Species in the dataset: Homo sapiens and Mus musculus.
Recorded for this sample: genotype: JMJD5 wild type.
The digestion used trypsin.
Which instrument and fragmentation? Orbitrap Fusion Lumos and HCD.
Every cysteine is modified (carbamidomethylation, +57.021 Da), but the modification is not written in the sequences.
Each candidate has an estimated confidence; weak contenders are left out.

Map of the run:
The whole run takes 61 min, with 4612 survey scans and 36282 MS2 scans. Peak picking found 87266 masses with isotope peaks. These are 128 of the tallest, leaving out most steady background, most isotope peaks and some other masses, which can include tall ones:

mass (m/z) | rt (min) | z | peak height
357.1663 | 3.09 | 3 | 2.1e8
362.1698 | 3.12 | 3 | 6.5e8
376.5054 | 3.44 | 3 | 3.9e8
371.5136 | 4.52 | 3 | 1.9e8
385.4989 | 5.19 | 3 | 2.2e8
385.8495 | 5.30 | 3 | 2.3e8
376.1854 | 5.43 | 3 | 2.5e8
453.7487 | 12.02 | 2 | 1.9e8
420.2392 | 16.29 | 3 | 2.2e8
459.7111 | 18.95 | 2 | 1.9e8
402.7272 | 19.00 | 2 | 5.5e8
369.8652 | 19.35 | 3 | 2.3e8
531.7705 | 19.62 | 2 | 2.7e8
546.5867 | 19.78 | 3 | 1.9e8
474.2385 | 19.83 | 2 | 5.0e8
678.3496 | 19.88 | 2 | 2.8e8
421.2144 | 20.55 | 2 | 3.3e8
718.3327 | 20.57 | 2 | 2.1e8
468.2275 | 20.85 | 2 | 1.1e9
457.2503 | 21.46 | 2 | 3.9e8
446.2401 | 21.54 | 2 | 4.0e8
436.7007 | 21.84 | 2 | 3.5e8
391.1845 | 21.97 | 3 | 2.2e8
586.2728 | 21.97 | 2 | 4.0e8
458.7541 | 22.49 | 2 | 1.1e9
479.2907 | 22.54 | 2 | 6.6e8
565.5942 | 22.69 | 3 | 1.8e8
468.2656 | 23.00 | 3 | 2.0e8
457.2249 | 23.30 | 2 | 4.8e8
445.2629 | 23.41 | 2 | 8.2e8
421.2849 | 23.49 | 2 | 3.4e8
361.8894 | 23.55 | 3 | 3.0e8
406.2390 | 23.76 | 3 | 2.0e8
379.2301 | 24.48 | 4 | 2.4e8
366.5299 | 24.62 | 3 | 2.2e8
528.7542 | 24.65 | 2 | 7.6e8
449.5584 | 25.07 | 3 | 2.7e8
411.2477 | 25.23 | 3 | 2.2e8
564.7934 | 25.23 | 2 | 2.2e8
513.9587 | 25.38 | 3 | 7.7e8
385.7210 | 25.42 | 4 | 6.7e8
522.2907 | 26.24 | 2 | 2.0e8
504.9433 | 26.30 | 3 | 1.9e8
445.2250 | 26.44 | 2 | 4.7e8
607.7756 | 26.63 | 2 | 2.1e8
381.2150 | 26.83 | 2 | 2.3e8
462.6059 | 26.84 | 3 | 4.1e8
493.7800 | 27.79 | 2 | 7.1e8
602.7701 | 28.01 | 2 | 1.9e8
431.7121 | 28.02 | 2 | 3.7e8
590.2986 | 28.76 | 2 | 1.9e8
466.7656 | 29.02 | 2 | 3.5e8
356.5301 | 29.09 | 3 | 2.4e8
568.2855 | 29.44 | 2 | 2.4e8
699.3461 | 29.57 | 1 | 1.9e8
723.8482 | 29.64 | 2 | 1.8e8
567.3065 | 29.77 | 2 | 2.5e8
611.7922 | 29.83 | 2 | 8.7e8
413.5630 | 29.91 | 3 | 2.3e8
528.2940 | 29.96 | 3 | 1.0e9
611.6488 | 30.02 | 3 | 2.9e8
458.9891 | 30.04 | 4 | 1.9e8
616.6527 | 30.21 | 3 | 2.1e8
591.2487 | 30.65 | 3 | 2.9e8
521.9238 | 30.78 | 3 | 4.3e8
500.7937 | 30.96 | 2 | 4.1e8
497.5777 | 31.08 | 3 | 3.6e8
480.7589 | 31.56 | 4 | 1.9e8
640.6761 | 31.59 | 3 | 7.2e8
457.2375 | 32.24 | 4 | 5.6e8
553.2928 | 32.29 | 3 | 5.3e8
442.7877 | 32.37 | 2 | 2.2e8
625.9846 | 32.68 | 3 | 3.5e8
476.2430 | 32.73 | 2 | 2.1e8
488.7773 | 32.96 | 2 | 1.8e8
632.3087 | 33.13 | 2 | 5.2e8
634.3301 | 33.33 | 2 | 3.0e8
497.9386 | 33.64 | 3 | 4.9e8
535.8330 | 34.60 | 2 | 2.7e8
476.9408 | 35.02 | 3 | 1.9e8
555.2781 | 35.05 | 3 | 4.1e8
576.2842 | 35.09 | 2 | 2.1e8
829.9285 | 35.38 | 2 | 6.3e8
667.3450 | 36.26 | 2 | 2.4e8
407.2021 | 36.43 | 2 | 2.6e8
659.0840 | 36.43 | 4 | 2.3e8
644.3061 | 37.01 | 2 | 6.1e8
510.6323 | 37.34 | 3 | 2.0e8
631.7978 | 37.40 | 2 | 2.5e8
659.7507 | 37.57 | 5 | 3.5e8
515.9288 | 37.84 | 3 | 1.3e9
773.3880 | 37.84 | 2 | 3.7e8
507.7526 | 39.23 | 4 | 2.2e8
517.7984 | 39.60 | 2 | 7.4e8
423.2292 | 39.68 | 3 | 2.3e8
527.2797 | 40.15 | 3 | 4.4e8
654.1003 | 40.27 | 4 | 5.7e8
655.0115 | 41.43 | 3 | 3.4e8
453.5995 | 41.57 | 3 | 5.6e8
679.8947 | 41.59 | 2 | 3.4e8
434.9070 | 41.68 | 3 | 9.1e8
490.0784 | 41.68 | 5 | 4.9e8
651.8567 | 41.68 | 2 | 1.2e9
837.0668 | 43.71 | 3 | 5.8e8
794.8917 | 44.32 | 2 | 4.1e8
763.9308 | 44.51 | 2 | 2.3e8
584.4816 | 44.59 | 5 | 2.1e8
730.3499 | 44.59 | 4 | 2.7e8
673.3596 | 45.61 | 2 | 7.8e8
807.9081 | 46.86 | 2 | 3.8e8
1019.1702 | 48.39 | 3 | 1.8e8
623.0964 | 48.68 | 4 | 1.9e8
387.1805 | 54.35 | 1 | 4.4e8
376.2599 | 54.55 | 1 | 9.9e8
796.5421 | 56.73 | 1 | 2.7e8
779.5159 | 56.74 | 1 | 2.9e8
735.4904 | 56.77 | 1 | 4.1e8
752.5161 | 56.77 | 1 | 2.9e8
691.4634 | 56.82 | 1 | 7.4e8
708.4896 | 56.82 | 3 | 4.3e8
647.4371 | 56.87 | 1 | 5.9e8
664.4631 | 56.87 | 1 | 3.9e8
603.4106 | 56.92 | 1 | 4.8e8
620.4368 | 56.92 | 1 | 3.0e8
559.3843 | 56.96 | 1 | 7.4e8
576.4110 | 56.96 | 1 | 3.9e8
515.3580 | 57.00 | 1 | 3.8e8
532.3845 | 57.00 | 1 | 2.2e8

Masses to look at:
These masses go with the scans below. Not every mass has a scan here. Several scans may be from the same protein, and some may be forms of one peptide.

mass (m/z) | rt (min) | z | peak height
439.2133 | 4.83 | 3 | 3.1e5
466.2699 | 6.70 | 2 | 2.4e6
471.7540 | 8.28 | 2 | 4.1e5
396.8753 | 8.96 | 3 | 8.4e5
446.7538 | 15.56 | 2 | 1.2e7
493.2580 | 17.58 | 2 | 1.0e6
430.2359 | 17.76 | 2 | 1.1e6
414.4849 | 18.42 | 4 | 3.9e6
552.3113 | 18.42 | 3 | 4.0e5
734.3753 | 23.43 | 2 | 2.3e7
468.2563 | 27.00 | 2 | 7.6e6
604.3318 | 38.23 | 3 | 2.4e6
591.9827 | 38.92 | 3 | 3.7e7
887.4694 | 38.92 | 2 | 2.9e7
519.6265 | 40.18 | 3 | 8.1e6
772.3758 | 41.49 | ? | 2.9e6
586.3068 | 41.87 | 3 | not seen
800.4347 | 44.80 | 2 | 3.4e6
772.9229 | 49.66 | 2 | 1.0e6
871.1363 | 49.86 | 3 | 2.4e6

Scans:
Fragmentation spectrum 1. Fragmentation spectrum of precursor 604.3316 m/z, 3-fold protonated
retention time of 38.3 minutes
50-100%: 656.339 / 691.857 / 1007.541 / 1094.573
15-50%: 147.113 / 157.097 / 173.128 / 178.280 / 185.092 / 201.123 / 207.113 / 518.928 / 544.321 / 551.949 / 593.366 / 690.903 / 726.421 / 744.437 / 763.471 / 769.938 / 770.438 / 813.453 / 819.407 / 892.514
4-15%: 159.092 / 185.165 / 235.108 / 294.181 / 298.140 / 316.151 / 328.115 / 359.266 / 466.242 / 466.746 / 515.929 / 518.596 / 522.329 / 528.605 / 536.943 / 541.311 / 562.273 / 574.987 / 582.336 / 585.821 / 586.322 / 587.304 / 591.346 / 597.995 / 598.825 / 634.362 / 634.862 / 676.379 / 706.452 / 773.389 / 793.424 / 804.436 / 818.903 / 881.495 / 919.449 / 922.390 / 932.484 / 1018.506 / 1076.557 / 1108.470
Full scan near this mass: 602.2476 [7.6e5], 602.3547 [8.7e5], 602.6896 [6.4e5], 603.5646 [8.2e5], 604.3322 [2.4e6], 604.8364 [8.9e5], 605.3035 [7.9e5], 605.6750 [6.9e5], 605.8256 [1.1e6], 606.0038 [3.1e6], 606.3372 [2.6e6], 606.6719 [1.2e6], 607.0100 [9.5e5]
Explained peaks: 147.113 = y1, 544.321 = y5, 744.437 = y7, 881.495 = y8, 634.362 = y12++, 690.903 = y13++, 726.421 = y14++, 769.938 = y15++, 813.453 = y16++, 574.987 = y17+++, 185.092 = b2, 582.336 = y11-NH3++, 157.097 = a2, 597.995 = prec-H2O+++, 634.862 = y12++ M+1, 770.438 = y15++ M+1
Hits: {"SPSSALSSVLHSIPSGRK with an M+1 precursor": 0.99}
From: FYVE, RhoGEF and PH domain-containing protein 6 (FGD6, Q6ZV73)

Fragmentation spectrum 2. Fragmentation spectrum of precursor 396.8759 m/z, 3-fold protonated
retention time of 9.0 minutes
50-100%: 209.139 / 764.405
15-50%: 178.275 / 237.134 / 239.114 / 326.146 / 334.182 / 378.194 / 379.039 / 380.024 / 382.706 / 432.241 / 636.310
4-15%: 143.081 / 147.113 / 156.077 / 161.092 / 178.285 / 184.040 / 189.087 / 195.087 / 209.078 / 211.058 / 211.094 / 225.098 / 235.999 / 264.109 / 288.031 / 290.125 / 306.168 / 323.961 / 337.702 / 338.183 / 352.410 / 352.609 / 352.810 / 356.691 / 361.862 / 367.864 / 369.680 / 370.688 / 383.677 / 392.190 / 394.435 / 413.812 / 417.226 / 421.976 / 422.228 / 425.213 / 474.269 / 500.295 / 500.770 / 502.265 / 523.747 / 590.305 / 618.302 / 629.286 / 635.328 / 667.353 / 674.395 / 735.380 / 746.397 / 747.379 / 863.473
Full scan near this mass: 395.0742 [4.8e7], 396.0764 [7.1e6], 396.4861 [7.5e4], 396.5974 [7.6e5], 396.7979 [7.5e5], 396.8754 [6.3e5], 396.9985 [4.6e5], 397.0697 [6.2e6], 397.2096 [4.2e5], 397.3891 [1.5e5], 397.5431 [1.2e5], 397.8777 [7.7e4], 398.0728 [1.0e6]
Explained peaks: 147.113 = y1, 667.353 = y5, 334.182 = y5++, 764.405 = y6, 382.706 = y6++, 863.473 = y7, 432.241 = y7++, 500.770 = y8++, 367.864 = y9+++, 189.087 = b2, 326.146 = b3, 425.213 = b4, 746.397 = y6-H2O, 747.379 = y6-NH3, 161.092 = a2, 338.183 = int THV, 417.226 = int PYR, 618.302 = int PYRNS
Hits: {"STHVPYRNSK": 0.99}
From: Kinesin-like protein KIF3A (KIF3A, Q9Y496)

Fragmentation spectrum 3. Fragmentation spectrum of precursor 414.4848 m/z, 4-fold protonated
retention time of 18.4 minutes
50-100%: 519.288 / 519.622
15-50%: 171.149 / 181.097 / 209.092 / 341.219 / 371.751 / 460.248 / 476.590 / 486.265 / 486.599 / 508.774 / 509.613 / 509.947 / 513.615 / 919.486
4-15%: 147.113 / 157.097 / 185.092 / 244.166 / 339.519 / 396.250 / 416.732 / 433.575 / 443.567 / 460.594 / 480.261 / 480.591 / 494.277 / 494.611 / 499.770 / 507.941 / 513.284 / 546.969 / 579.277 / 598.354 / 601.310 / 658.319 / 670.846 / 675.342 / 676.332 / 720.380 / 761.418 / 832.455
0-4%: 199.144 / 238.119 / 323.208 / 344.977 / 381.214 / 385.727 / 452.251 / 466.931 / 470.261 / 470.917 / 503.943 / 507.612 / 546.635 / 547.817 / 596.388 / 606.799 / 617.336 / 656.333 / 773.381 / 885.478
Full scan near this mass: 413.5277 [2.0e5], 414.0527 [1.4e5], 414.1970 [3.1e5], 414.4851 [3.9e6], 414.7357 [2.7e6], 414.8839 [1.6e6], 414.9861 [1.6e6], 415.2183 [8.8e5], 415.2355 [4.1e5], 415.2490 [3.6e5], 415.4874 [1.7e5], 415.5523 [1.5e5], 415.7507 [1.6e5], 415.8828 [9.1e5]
Explained peaks: 147.113 = y1, 675.342 = y5, 885.478 = y7, 601.310 = y9++, 486.265 = y11+++, 519.288 = y12+++, 199.144 = b2, 385.727 = b6++, 547.817 = b9++, 460.594 = b11+++, 658.319 = y5-NH3, 670.846 = y10-NH3++, 720.380 = y11-NH3++, 171.149 = a2, 486.599 = y11+++ M+1, 519.622 = y12+++ M+1
Hits: {"VVVRCRPLNEREK": 0.99}
From: Kinesin-like protein KIF3A (KIF3A, Q9Y496)
Probably co-isolated: EPPSAYKEPPK (3+), giving 244.166 = y2, 341.219 = y3, 470.261 = y4, 598.354 = y5, 761.418 = y6, 773.381 = b7, 832.455 = y7, 919.486 = y8

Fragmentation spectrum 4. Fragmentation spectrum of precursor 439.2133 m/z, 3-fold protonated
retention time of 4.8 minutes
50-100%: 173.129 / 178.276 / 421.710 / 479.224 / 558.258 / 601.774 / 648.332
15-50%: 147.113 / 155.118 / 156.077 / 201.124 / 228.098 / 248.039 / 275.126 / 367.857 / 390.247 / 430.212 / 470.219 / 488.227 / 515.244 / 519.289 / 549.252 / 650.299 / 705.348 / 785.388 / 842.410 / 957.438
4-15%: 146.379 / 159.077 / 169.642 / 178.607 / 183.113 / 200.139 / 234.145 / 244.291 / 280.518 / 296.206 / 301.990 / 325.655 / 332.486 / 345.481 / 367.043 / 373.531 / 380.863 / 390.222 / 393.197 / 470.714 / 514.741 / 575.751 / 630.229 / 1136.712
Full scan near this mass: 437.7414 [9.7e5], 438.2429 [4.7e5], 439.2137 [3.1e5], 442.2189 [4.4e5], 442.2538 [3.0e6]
Explained peaks: 147.113 = y1, 234.145 = y2, 390.247 = y3, 519.289 = y4, 648.332 = y5, 785.388 = y6, 393.197 = y6++, 842.410 = y7, 421.710 = y7++, 957.438 = y8, 479.224 = y8++, 514.741 = y9++, 558.258 = y10++, 601.774 = y11++, 201.124 = b2, 470.219 = y8-H2O++, 470.714 = y8-NH3++, 549.252 = y10-H2O++, 183.113 = b2-H2O, 173.129 = a2, 159.077 = int SA, 515.244 = y9++ M+1
Hits: {"LSSAN[+0.9840]GHEERSK": 0.99}
From: RNA-binding protein 39 (RBM39, Q14498)

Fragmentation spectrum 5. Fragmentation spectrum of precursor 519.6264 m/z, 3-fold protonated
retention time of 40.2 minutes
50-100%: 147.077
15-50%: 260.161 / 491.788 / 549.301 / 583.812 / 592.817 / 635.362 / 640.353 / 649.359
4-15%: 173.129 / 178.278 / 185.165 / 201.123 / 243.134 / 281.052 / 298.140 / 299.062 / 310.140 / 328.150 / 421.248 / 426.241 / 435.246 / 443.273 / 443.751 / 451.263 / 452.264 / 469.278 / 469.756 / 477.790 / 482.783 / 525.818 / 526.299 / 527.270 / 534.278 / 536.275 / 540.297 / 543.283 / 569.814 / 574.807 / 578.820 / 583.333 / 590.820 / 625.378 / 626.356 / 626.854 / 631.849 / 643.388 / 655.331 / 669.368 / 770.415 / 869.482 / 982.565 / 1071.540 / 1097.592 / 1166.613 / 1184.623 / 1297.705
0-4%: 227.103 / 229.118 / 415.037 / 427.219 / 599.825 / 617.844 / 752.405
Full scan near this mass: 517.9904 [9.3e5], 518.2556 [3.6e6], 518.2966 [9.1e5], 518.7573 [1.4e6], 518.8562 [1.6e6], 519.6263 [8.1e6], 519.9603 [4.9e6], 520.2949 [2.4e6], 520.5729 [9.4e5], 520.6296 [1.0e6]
Explained peaks: 147.077 = y1, 260.161 = y2, 443.273 = b4, 669.368 = b6, 770.415 = b7, 869.482 = b8, 435.246 = b8++, 982.565 = b9, 491.788 = b9++, 1097.592 = b10, 549.301 = b10++, 1184.623 = b11, 592.817 = b11++, 1297.705 = b12, 649.359 = b12++, 243.134 = y2-NH3, 752.405 = b7-H2O, 482.783 = b9-H2O++, 540.297 = b10-H2O++, 1166.613 = b11-H2O, 583.812 = b11-H2O++, 640.353 = b12-H2O++, 173.129 = int TV-CO, 201.123 = int TV, 227.103 = int PE, 229.118 = int ID, 310.140 = int PET-H2O, 328.150 = int PET, 427.219 = int PETV, 655.331 = int PETVID
Hits: {"RSAKPETVIDSLLQ": 0.99}
From: Kinesin-like protein KIF3A (KIF3A, Q9Y496)

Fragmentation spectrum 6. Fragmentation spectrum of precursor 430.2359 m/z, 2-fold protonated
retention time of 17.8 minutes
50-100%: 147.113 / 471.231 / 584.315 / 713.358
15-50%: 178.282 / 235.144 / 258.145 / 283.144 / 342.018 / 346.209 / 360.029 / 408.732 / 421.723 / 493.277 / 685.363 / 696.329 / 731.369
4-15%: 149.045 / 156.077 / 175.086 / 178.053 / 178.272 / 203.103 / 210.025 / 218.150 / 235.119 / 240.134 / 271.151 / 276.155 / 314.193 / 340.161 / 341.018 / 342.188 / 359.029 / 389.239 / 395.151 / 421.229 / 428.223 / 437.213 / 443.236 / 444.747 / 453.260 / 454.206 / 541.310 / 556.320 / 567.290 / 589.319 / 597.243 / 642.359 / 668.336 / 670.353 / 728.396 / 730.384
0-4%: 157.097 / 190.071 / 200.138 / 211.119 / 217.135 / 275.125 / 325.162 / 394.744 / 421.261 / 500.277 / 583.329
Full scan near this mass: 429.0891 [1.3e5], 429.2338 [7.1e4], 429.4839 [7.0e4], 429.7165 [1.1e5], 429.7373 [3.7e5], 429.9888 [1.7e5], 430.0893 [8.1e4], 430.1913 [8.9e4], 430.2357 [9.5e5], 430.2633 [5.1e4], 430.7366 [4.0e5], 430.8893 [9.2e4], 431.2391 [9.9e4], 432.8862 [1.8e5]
Explained peaks: 147.113 = y1, 276.155 = y2, 389.239 = y3, 589.319 = y5, 271.151 = b2, 342.188 = b3, 471.231 = b4, 584.315 = b5, 713.358 = b6, 258.145 = y2-H2O, 728.396 = y6-NH3, 325.162 = b3-NH3, 454.206 = b4-NH3, 567.290 = b5-NH3, 696.329 = b6-NH3, 314.193 = a3, 443.236 = a4, 556.320 = a5, 685.363 = a6, 421.229 = prec-H2O++, 421.723 = prec-NH3++
Hits: {"[+43.0058]-ARAELEK": 0.85}
From: Kinesin-like protein KIF3A (KIF3A, Q9Y496) (or a close relative)

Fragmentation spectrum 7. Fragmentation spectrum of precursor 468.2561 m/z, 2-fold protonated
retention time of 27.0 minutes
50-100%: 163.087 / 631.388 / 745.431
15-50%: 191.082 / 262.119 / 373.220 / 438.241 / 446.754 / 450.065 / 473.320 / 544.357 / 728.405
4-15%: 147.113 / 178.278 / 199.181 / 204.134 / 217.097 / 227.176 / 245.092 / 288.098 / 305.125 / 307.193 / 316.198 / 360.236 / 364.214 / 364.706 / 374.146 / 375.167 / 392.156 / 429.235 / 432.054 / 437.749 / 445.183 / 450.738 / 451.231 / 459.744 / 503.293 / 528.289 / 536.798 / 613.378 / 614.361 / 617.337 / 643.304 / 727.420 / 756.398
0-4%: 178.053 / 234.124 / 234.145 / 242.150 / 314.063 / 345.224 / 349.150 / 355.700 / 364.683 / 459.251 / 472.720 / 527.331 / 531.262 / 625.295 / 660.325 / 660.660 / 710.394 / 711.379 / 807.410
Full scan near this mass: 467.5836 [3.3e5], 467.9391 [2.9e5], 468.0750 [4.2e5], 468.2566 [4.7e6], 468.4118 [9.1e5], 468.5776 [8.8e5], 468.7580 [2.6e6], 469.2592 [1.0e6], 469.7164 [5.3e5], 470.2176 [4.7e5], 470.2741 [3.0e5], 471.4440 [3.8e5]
Explained peaks: 147.113 = y1, 204.134 = y2, 360.236 = y3, 473.320 = y4, 544.357 = y5, 631.388 = y6, 316.198 = y6++, 745.431 = y7, 373.220 = y7++, 191.082 = b1, 305.125 = b2, 392.156 = b3, 527.331 = y5-NH3, 613.378 = y6-H2O, 614.361 = y6-NH3, 307.193 = y6-H2O++, 727.420 = y7-H2O, 728.405 = y7-NH3, 364.214 = y7-H2O++, 364.706 = y7-NH3++, 288.098 = b2-NH3, 374.146 = b3-H2O, 445.183 = b4-H2O, 163.087 = a1, 459.251 = prec-H2O++, 459.744 = prec-NH3++
Hits: {"[+43.0058]-FNSAIRGK": 0.85}
From: RNA-binding protein 39 (RBM39, Q14498)

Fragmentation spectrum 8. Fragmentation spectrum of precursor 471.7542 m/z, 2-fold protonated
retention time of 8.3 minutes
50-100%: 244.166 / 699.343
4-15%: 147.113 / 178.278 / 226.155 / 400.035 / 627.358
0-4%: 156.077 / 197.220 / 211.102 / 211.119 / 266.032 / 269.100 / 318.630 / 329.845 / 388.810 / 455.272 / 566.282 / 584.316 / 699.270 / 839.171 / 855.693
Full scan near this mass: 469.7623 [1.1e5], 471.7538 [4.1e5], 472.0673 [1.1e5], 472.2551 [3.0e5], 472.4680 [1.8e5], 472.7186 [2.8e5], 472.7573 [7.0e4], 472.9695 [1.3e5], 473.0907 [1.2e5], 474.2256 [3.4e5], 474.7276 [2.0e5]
Explained peaks: 147.113 = y1, 244.166 = y2, 455.272 = b4, 584.316 = b5, 699.343 = b6, 226.155 = y2-H2O, 211.119 = b2-NH3
Hits: {"ARINEDPK": 0.95}
From: Kinesin-like protein KIF3A (KIF3A, Q9Y496)

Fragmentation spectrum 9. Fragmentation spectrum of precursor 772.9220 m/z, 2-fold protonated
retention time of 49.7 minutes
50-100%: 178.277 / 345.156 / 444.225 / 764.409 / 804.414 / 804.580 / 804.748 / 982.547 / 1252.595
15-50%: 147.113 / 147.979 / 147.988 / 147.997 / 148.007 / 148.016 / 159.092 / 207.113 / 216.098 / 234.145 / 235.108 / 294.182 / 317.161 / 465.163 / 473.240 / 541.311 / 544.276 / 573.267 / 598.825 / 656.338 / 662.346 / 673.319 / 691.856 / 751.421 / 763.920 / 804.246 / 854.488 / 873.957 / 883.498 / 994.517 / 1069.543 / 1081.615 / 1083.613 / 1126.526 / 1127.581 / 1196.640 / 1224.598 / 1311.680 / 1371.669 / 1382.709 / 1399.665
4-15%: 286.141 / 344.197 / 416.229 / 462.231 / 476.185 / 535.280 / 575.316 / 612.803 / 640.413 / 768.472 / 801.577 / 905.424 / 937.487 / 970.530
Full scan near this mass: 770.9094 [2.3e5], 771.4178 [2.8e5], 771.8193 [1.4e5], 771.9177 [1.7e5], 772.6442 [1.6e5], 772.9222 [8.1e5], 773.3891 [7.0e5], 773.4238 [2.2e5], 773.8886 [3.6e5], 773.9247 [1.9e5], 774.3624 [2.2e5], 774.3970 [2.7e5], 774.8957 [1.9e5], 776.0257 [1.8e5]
Explained peaks: 147.113 = y1, 234.145 = y2, 462.231 = y5, 575.316 = y6, 662.346 = y7, 905.424 = y9, 640.413 = b5, 768.472 = b6, 883.498 = b7, 970.530 = b8, 1083.613 = b9, 763.920 = prec-H2O++, 764.409 = prec-NH3++
Hits: {"[+43.0058]-LTRLLQDSLGGNSK": 0.35}
From: Kinesin-like protein KIF3A (KIF3A, Q9Y496), if the peptide is right

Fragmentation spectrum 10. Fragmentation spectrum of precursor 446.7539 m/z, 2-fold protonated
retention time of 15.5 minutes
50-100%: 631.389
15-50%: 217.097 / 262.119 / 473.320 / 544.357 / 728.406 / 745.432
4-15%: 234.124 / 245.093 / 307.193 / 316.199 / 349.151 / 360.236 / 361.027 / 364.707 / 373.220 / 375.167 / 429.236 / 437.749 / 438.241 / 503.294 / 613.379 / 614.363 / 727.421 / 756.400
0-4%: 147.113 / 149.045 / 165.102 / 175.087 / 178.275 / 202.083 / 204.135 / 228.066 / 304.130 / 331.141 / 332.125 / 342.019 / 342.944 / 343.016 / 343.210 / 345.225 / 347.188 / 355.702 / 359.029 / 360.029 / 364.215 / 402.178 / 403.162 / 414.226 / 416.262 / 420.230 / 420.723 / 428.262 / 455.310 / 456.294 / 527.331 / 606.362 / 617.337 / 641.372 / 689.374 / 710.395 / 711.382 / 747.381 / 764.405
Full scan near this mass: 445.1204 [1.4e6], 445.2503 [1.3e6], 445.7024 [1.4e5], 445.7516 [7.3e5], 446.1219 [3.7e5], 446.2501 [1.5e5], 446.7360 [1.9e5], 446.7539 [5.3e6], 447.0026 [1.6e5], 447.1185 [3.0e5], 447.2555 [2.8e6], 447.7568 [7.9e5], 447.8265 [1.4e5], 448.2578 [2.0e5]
Against scan 7, the neutral mass is about 43.00 Da lighter. Recurring here: that scan's y2, y3, y4, y5, y6, y6++, y7 and y7++. Moved by the same mass: scan 7's b2 to 262.119, b3 to 349.151.
Explained peaks: 147.113 = y1, 204.135 = y2, 360.236 = y3, 473.320 = y4, 544.357 = y5, 631.389 = y6, 316.199 = y6++, 745.432 = y7, 373.220 = y7++, 262.119 = b2, 349.151 = b3, 689.374 = b6, 343.210 = y3-NH3, 455.310 = y4-H2O, 456.294 = y4-NH3, 527.331 = y5-NH3, 613.379 = y6-H2O, 614.363 = y6-NH3, 307.193 = y6-H2O++, 727.421 = y7-H2O, 728.406 = y7-NH3, 364.215 = y7-H2O++, 364.707 = y7-NH3++, 245.093 = b2-NH3, 331.141 = b3-H2O, 332.125 = b3-NH3, 402.178 = b4-H2O, 403.162 = b4-NH3, 234.124 = a2, 437.749 = prec-H2O++, 438.241 = prec-NH3++, 202.083 = int NS, 428.262 = int SAIR
Hits: {"FNSAIRGK": 0.99}
From: RNA-binding protein 39 (RBM39, Q14498)

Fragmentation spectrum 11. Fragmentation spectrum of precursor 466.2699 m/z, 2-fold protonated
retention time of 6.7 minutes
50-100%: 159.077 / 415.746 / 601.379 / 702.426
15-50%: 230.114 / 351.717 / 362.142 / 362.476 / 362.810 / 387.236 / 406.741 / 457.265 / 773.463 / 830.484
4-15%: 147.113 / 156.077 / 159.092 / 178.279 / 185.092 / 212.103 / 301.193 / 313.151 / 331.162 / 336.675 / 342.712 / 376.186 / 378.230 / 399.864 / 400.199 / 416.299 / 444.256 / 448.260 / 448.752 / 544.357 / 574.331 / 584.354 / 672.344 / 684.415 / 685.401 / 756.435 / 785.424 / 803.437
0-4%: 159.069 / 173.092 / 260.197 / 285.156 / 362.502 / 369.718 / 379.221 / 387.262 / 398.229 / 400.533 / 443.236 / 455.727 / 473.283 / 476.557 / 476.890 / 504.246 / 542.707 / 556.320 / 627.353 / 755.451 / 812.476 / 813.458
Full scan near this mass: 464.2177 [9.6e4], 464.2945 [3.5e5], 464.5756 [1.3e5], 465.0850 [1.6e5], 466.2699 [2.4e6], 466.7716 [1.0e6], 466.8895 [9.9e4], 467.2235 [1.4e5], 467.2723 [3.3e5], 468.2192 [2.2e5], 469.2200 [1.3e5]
Explained peaks: 147.113 = y1, 260.197 = y2, 416.299 = y3, 544.357 = y4, 601.379 = y5, 301.193 = y5++, 702.426 = y6, 351.717 = y6++, 773.463 = y7, 387.236 = y7++, 830.484 = y8, 415.746 = y8++, 159.077 = b2, 230.114 = b3, 331.162 = b4, 672.344 = b7, 336.675 = b7++, 785.424 = b8, 584.354 = y5-NH3, 684.415 = y6-H2O, 685.401 = y6-NH3, 342.712 = y6-H2O++, 755.451 = y7-H2O, 756.435 = y7-NH3, 378.230 = y7-H2O++, 812.476 = y8-H2O, 813.458 = y8-NH3, 406.741 = y8-H2O++, 212.103 = b3-H2O, 313.151 = b4-H2O, 457.265 = prec-H2O++, 173.092 = int AT, 443.236 = int TGQR
Hits: {"TGATGQRLK": 0.99}
From: Kinesin-like protein KIF3A (KIF3A, Q9Y496)

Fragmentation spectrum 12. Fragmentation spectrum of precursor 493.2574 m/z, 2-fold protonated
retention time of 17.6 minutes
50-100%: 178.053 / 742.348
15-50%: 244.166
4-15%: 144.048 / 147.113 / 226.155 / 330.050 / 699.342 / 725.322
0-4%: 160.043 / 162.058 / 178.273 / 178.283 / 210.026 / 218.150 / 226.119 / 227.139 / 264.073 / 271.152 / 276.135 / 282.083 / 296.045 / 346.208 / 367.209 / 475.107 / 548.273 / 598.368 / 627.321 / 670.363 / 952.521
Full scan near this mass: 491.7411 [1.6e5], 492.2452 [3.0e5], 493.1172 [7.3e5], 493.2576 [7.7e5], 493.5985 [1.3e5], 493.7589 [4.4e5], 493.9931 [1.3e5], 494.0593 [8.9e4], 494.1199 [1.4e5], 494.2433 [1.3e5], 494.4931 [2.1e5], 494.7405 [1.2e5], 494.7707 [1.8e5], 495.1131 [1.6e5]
Against scan 8, this peptide measures about 43.01 Da heavier. The peaks in common include that scan's y1 and y2. Shifted by that mass: scan 8's b5 to 627.321, b6 to 742.348.
Explained peaks: 147.113 = y1, 244.166 = y2, 271.152 = b2, 627.321 = b5, 742.348 = b6, 226.155 = y2-H2O, 227.139 = y2-NH3, 367.209 = b3-NH3, 725.322 = b6-NH3
Hits: {"[+43.0058]-ARINEDPK": 0.85}
From: Kinesin-like protein KIF3A (KIF3A, Q9Y496)

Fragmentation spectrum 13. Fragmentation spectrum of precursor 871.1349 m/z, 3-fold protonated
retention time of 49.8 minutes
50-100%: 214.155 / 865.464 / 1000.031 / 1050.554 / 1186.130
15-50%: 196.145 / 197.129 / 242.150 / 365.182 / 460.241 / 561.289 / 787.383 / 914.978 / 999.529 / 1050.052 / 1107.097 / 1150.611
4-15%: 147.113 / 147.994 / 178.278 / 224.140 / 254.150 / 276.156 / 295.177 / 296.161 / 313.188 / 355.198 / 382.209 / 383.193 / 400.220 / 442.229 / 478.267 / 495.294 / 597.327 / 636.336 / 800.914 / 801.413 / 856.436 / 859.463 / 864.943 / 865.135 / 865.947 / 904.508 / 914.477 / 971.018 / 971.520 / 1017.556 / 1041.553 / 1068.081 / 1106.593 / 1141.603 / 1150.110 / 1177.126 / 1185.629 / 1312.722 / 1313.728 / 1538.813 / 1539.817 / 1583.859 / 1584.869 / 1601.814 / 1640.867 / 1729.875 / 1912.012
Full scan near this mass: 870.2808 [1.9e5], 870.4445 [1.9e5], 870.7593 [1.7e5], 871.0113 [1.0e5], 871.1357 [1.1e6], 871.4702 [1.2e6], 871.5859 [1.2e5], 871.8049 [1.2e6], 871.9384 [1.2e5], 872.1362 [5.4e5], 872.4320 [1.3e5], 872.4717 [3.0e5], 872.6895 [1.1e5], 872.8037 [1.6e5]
Explained peaks: 147.113 = y1, 276.156 = y2, 460.241 = y4, 561.289 = y5, 787.383 = y7, 800.914 = y15++, 864.943 = y16++, 914.477 = y17++, 971.018 = y18++, 999.529 = y19++, 1050.052 = y20++, 1106.593 = y21++, 1150.110 = y22++, 1185.629 = y23++, 242.150 = b2, 313.188 = b3, 400.220 = b4, 442.229 = y4-H2O, 856.436 = y16-NH3++, 1141.603 = y22-NH3++, 1177.126 = y23-NH3++, 224.140 = b2-H2O, 295.177 = b3-H2O, 296.161 = b3-NH3, 382.209 = b4-H2O, 383.193 = b4-NH3, 495.294 = b5-H2O, 597.327 = b6-NH3, 904.508 = b18-NH3++, 1017.556 = b20-NH3++, 1068.081 = b21-NH3++, 214.155 = a2, 865.135 = prec-H2O+++, 865.464 = prec-NH3+++, 801.413 = y15++ M+1, 971.520 = y18++ M+1
Hits: {"QIASLTGLVQSALLRGSEPETPSEK": 0.99}
From: SRC kinase signaling inhibitor 1 (SRCIN1, Q9C0H9)

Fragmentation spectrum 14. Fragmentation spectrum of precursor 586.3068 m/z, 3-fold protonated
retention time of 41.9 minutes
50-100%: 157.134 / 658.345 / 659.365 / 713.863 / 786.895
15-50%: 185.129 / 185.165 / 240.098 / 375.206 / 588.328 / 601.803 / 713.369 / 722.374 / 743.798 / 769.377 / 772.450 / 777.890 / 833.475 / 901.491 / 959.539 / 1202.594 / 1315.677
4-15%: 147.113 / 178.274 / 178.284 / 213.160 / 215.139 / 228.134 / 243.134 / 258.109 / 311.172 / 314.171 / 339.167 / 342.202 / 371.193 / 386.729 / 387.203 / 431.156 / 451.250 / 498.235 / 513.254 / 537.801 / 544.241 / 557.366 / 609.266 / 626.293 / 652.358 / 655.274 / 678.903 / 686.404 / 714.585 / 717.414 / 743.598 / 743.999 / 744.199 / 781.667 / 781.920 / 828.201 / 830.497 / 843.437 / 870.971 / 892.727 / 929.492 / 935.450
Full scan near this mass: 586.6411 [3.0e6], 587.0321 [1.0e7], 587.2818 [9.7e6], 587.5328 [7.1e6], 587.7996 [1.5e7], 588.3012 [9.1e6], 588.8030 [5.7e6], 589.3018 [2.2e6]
Explained peaks: 147.113 = y1, 375.206 = y3, 588.328 = y5, 659.365 = y6, 772.450 = y7, 386.729 = y7++, 901.491 = y8, 451.250 = y8++, 1202.594 = y11, 601.803 = y11++, 1315.677 = y12, 658.345 = y12++, 722.374 = y13++, 786.895 = y14++, 843.437 = y15++, 185.129 = b2, 314.171 = b3, 713.369 = y13-H2O++, 713.863 = y13-NH3++, 777.890 = y14-H2O++, 157.134 = a2, 215.139 = int LE-CO, 240.098 = int EQ-H2O, 243.134 = int LE, 258.109 = int EQ, 339.167 = int QLN[-17.0265], 371.193 = int LEQ, 431.156 = int N[-17.0265]GFE
Hits: {"ALEQLN[-17.0265]GFELAGRPMK": 0.70}
From: RNA-binding protein 39 (RBM39, Q14498), if the peptide is right

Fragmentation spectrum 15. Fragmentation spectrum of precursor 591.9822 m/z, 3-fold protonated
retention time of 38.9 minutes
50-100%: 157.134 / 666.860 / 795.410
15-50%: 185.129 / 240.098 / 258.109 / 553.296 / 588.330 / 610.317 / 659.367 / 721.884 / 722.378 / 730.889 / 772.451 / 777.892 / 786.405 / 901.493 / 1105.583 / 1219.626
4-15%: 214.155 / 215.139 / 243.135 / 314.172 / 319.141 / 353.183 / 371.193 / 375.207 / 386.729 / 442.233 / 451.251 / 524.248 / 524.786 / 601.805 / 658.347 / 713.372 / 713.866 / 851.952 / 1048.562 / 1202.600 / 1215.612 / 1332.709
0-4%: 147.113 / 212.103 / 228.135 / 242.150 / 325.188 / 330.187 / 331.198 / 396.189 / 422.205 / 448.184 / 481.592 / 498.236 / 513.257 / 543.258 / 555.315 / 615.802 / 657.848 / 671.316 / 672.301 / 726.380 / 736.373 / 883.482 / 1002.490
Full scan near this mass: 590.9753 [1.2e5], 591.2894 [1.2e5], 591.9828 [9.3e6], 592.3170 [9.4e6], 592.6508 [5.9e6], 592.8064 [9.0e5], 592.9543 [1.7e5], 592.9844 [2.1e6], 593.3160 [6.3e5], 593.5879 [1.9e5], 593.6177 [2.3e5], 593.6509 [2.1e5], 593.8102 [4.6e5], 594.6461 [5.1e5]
Explained peaks: 147.113 = y1, 375.207 = y3, 588.330 = y5, 659.367 = y6, 330.187 = y6++, 772.451 = y7, 386.729 = y7++, 901.493 = y8, 451.251 = y8++, 1048.562 = y9, 524.786 = y9++, 1105.583 = y10, 553.296 = y10++, 1219.626 = y11, 610.317 = y11++, 1332.709 = y12, 666.860 = y12++, 730.889 = y13++, 795.410 = y14++, 851.952 = y15++, 185.129 = b2, 314.172 = b3, 442.233 = b4, 555.315 = b5, 726.380 = b7, 1002.490 = b9, 883.482 = y8-H2O, 1202.600 = y11-NH3, 601.805 = y11-NH3++, 657.848 = y12-H2O++, 658.347 = y12-NH3++, 721.884 = y13-H2O++, 722.378 = y13-NH3++, 786.405 = y14-H2O++, 157.134 = a2, 214.155 = int QL-CO, 215.139 = int LE-CO, 228.135 = int LN, 240.098 = int EQ-H2O, 242.150 = int QL, 243.135 = int LE, 258.109 = int EQ, 319.141 = int NGF, 353.183 = int LEQ-H2O, 371.193 = int LEQ, 448.184 = int NGFE
Hits: {"ALEQLNGFELAGRPMK": 0.99}
From: RNA-binding protein 39 (RBM39, Q14498)

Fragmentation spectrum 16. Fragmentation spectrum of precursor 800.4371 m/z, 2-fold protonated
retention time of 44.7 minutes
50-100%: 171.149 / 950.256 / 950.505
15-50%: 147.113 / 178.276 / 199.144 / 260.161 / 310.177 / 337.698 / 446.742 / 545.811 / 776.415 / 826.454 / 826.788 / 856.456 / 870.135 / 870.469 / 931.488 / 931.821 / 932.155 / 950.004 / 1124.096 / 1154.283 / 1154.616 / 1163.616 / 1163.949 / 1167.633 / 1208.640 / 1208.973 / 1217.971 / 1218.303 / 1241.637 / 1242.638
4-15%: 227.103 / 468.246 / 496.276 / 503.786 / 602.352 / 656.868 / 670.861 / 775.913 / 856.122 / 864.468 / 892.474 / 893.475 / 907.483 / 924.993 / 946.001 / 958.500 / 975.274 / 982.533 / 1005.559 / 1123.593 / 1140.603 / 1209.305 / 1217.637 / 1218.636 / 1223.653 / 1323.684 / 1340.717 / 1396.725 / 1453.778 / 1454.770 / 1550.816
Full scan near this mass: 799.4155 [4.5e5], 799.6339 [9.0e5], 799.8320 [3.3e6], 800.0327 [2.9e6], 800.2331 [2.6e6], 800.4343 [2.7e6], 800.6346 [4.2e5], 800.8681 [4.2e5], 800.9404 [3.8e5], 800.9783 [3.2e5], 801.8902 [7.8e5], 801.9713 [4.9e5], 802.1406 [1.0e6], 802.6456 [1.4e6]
Explained peaks: -
Hits: none found

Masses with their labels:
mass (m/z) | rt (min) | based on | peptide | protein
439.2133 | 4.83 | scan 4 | LSSAN[+0.9840]GHEERSK | RBM39
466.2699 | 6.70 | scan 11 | TGATGQRLK | KIF3A
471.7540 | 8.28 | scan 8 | ARINEDPK | KIF3A
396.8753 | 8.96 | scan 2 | STHVPYRNSK | KIF3A
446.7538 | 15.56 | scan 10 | FNSAIRGK | RBM39
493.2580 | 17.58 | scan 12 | [+43.0058]-ARINEDPK | KIF3A
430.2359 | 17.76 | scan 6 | [+43.0058]-ARAELEK | KIF3A (or a close relative)
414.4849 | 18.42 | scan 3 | VVVRCRPLNEREK | KIF3A
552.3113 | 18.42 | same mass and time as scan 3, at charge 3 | VVVRCRPLNEREK | KIF3A
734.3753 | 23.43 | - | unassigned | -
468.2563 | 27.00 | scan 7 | [+43.0058]-FNSAIRGK | RBM39
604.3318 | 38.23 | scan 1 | SPSSALSSVLHSIPSGRK with an M+1 precursor | FGD6
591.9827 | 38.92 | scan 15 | ALEQLNGFELAGRPMK | RBM39
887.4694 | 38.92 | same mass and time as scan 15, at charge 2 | ALEQLNGFELAGRPMK | RBM39
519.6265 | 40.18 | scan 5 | RSAKPETVIDSLLQ | KIF3A
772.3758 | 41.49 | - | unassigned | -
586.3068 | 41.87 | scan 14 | ALEQLN[-17.0265]GFELAGRPMK (uncertain) | RBM39, if the peptide is right
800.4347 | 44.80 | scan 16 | unassigned | -
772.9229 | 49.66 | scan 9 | [+43.0058]-LTRLLQDSLGGNSK (only a guess) | KIF3A, if the peptide is right
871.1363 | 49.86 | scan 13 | QIASLTGLVQSALLRGSEPETPSEK | SRCIN1

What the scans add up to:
- Scans 2, 3, 5, 6, 8, 11 and 12: 6 peptides of Kinesin-like protein KIF3A (KIF3A, Q9Y496). These scans cover residues 17-29, 260-268, 292-301, 349-356, 447-453 and 686-699 of its 699 residues. 1 of the peptides could also come from a close relative. Scan 9 may belong here too.
- Scans 4, 7, 10 and 15: 3 peptides of RNA-binding protein 39 (RBM39, Q14498). These scans cover residues 22-33, 104-111 and 307-322 of its 530 residues. Scan 14 may belong here too.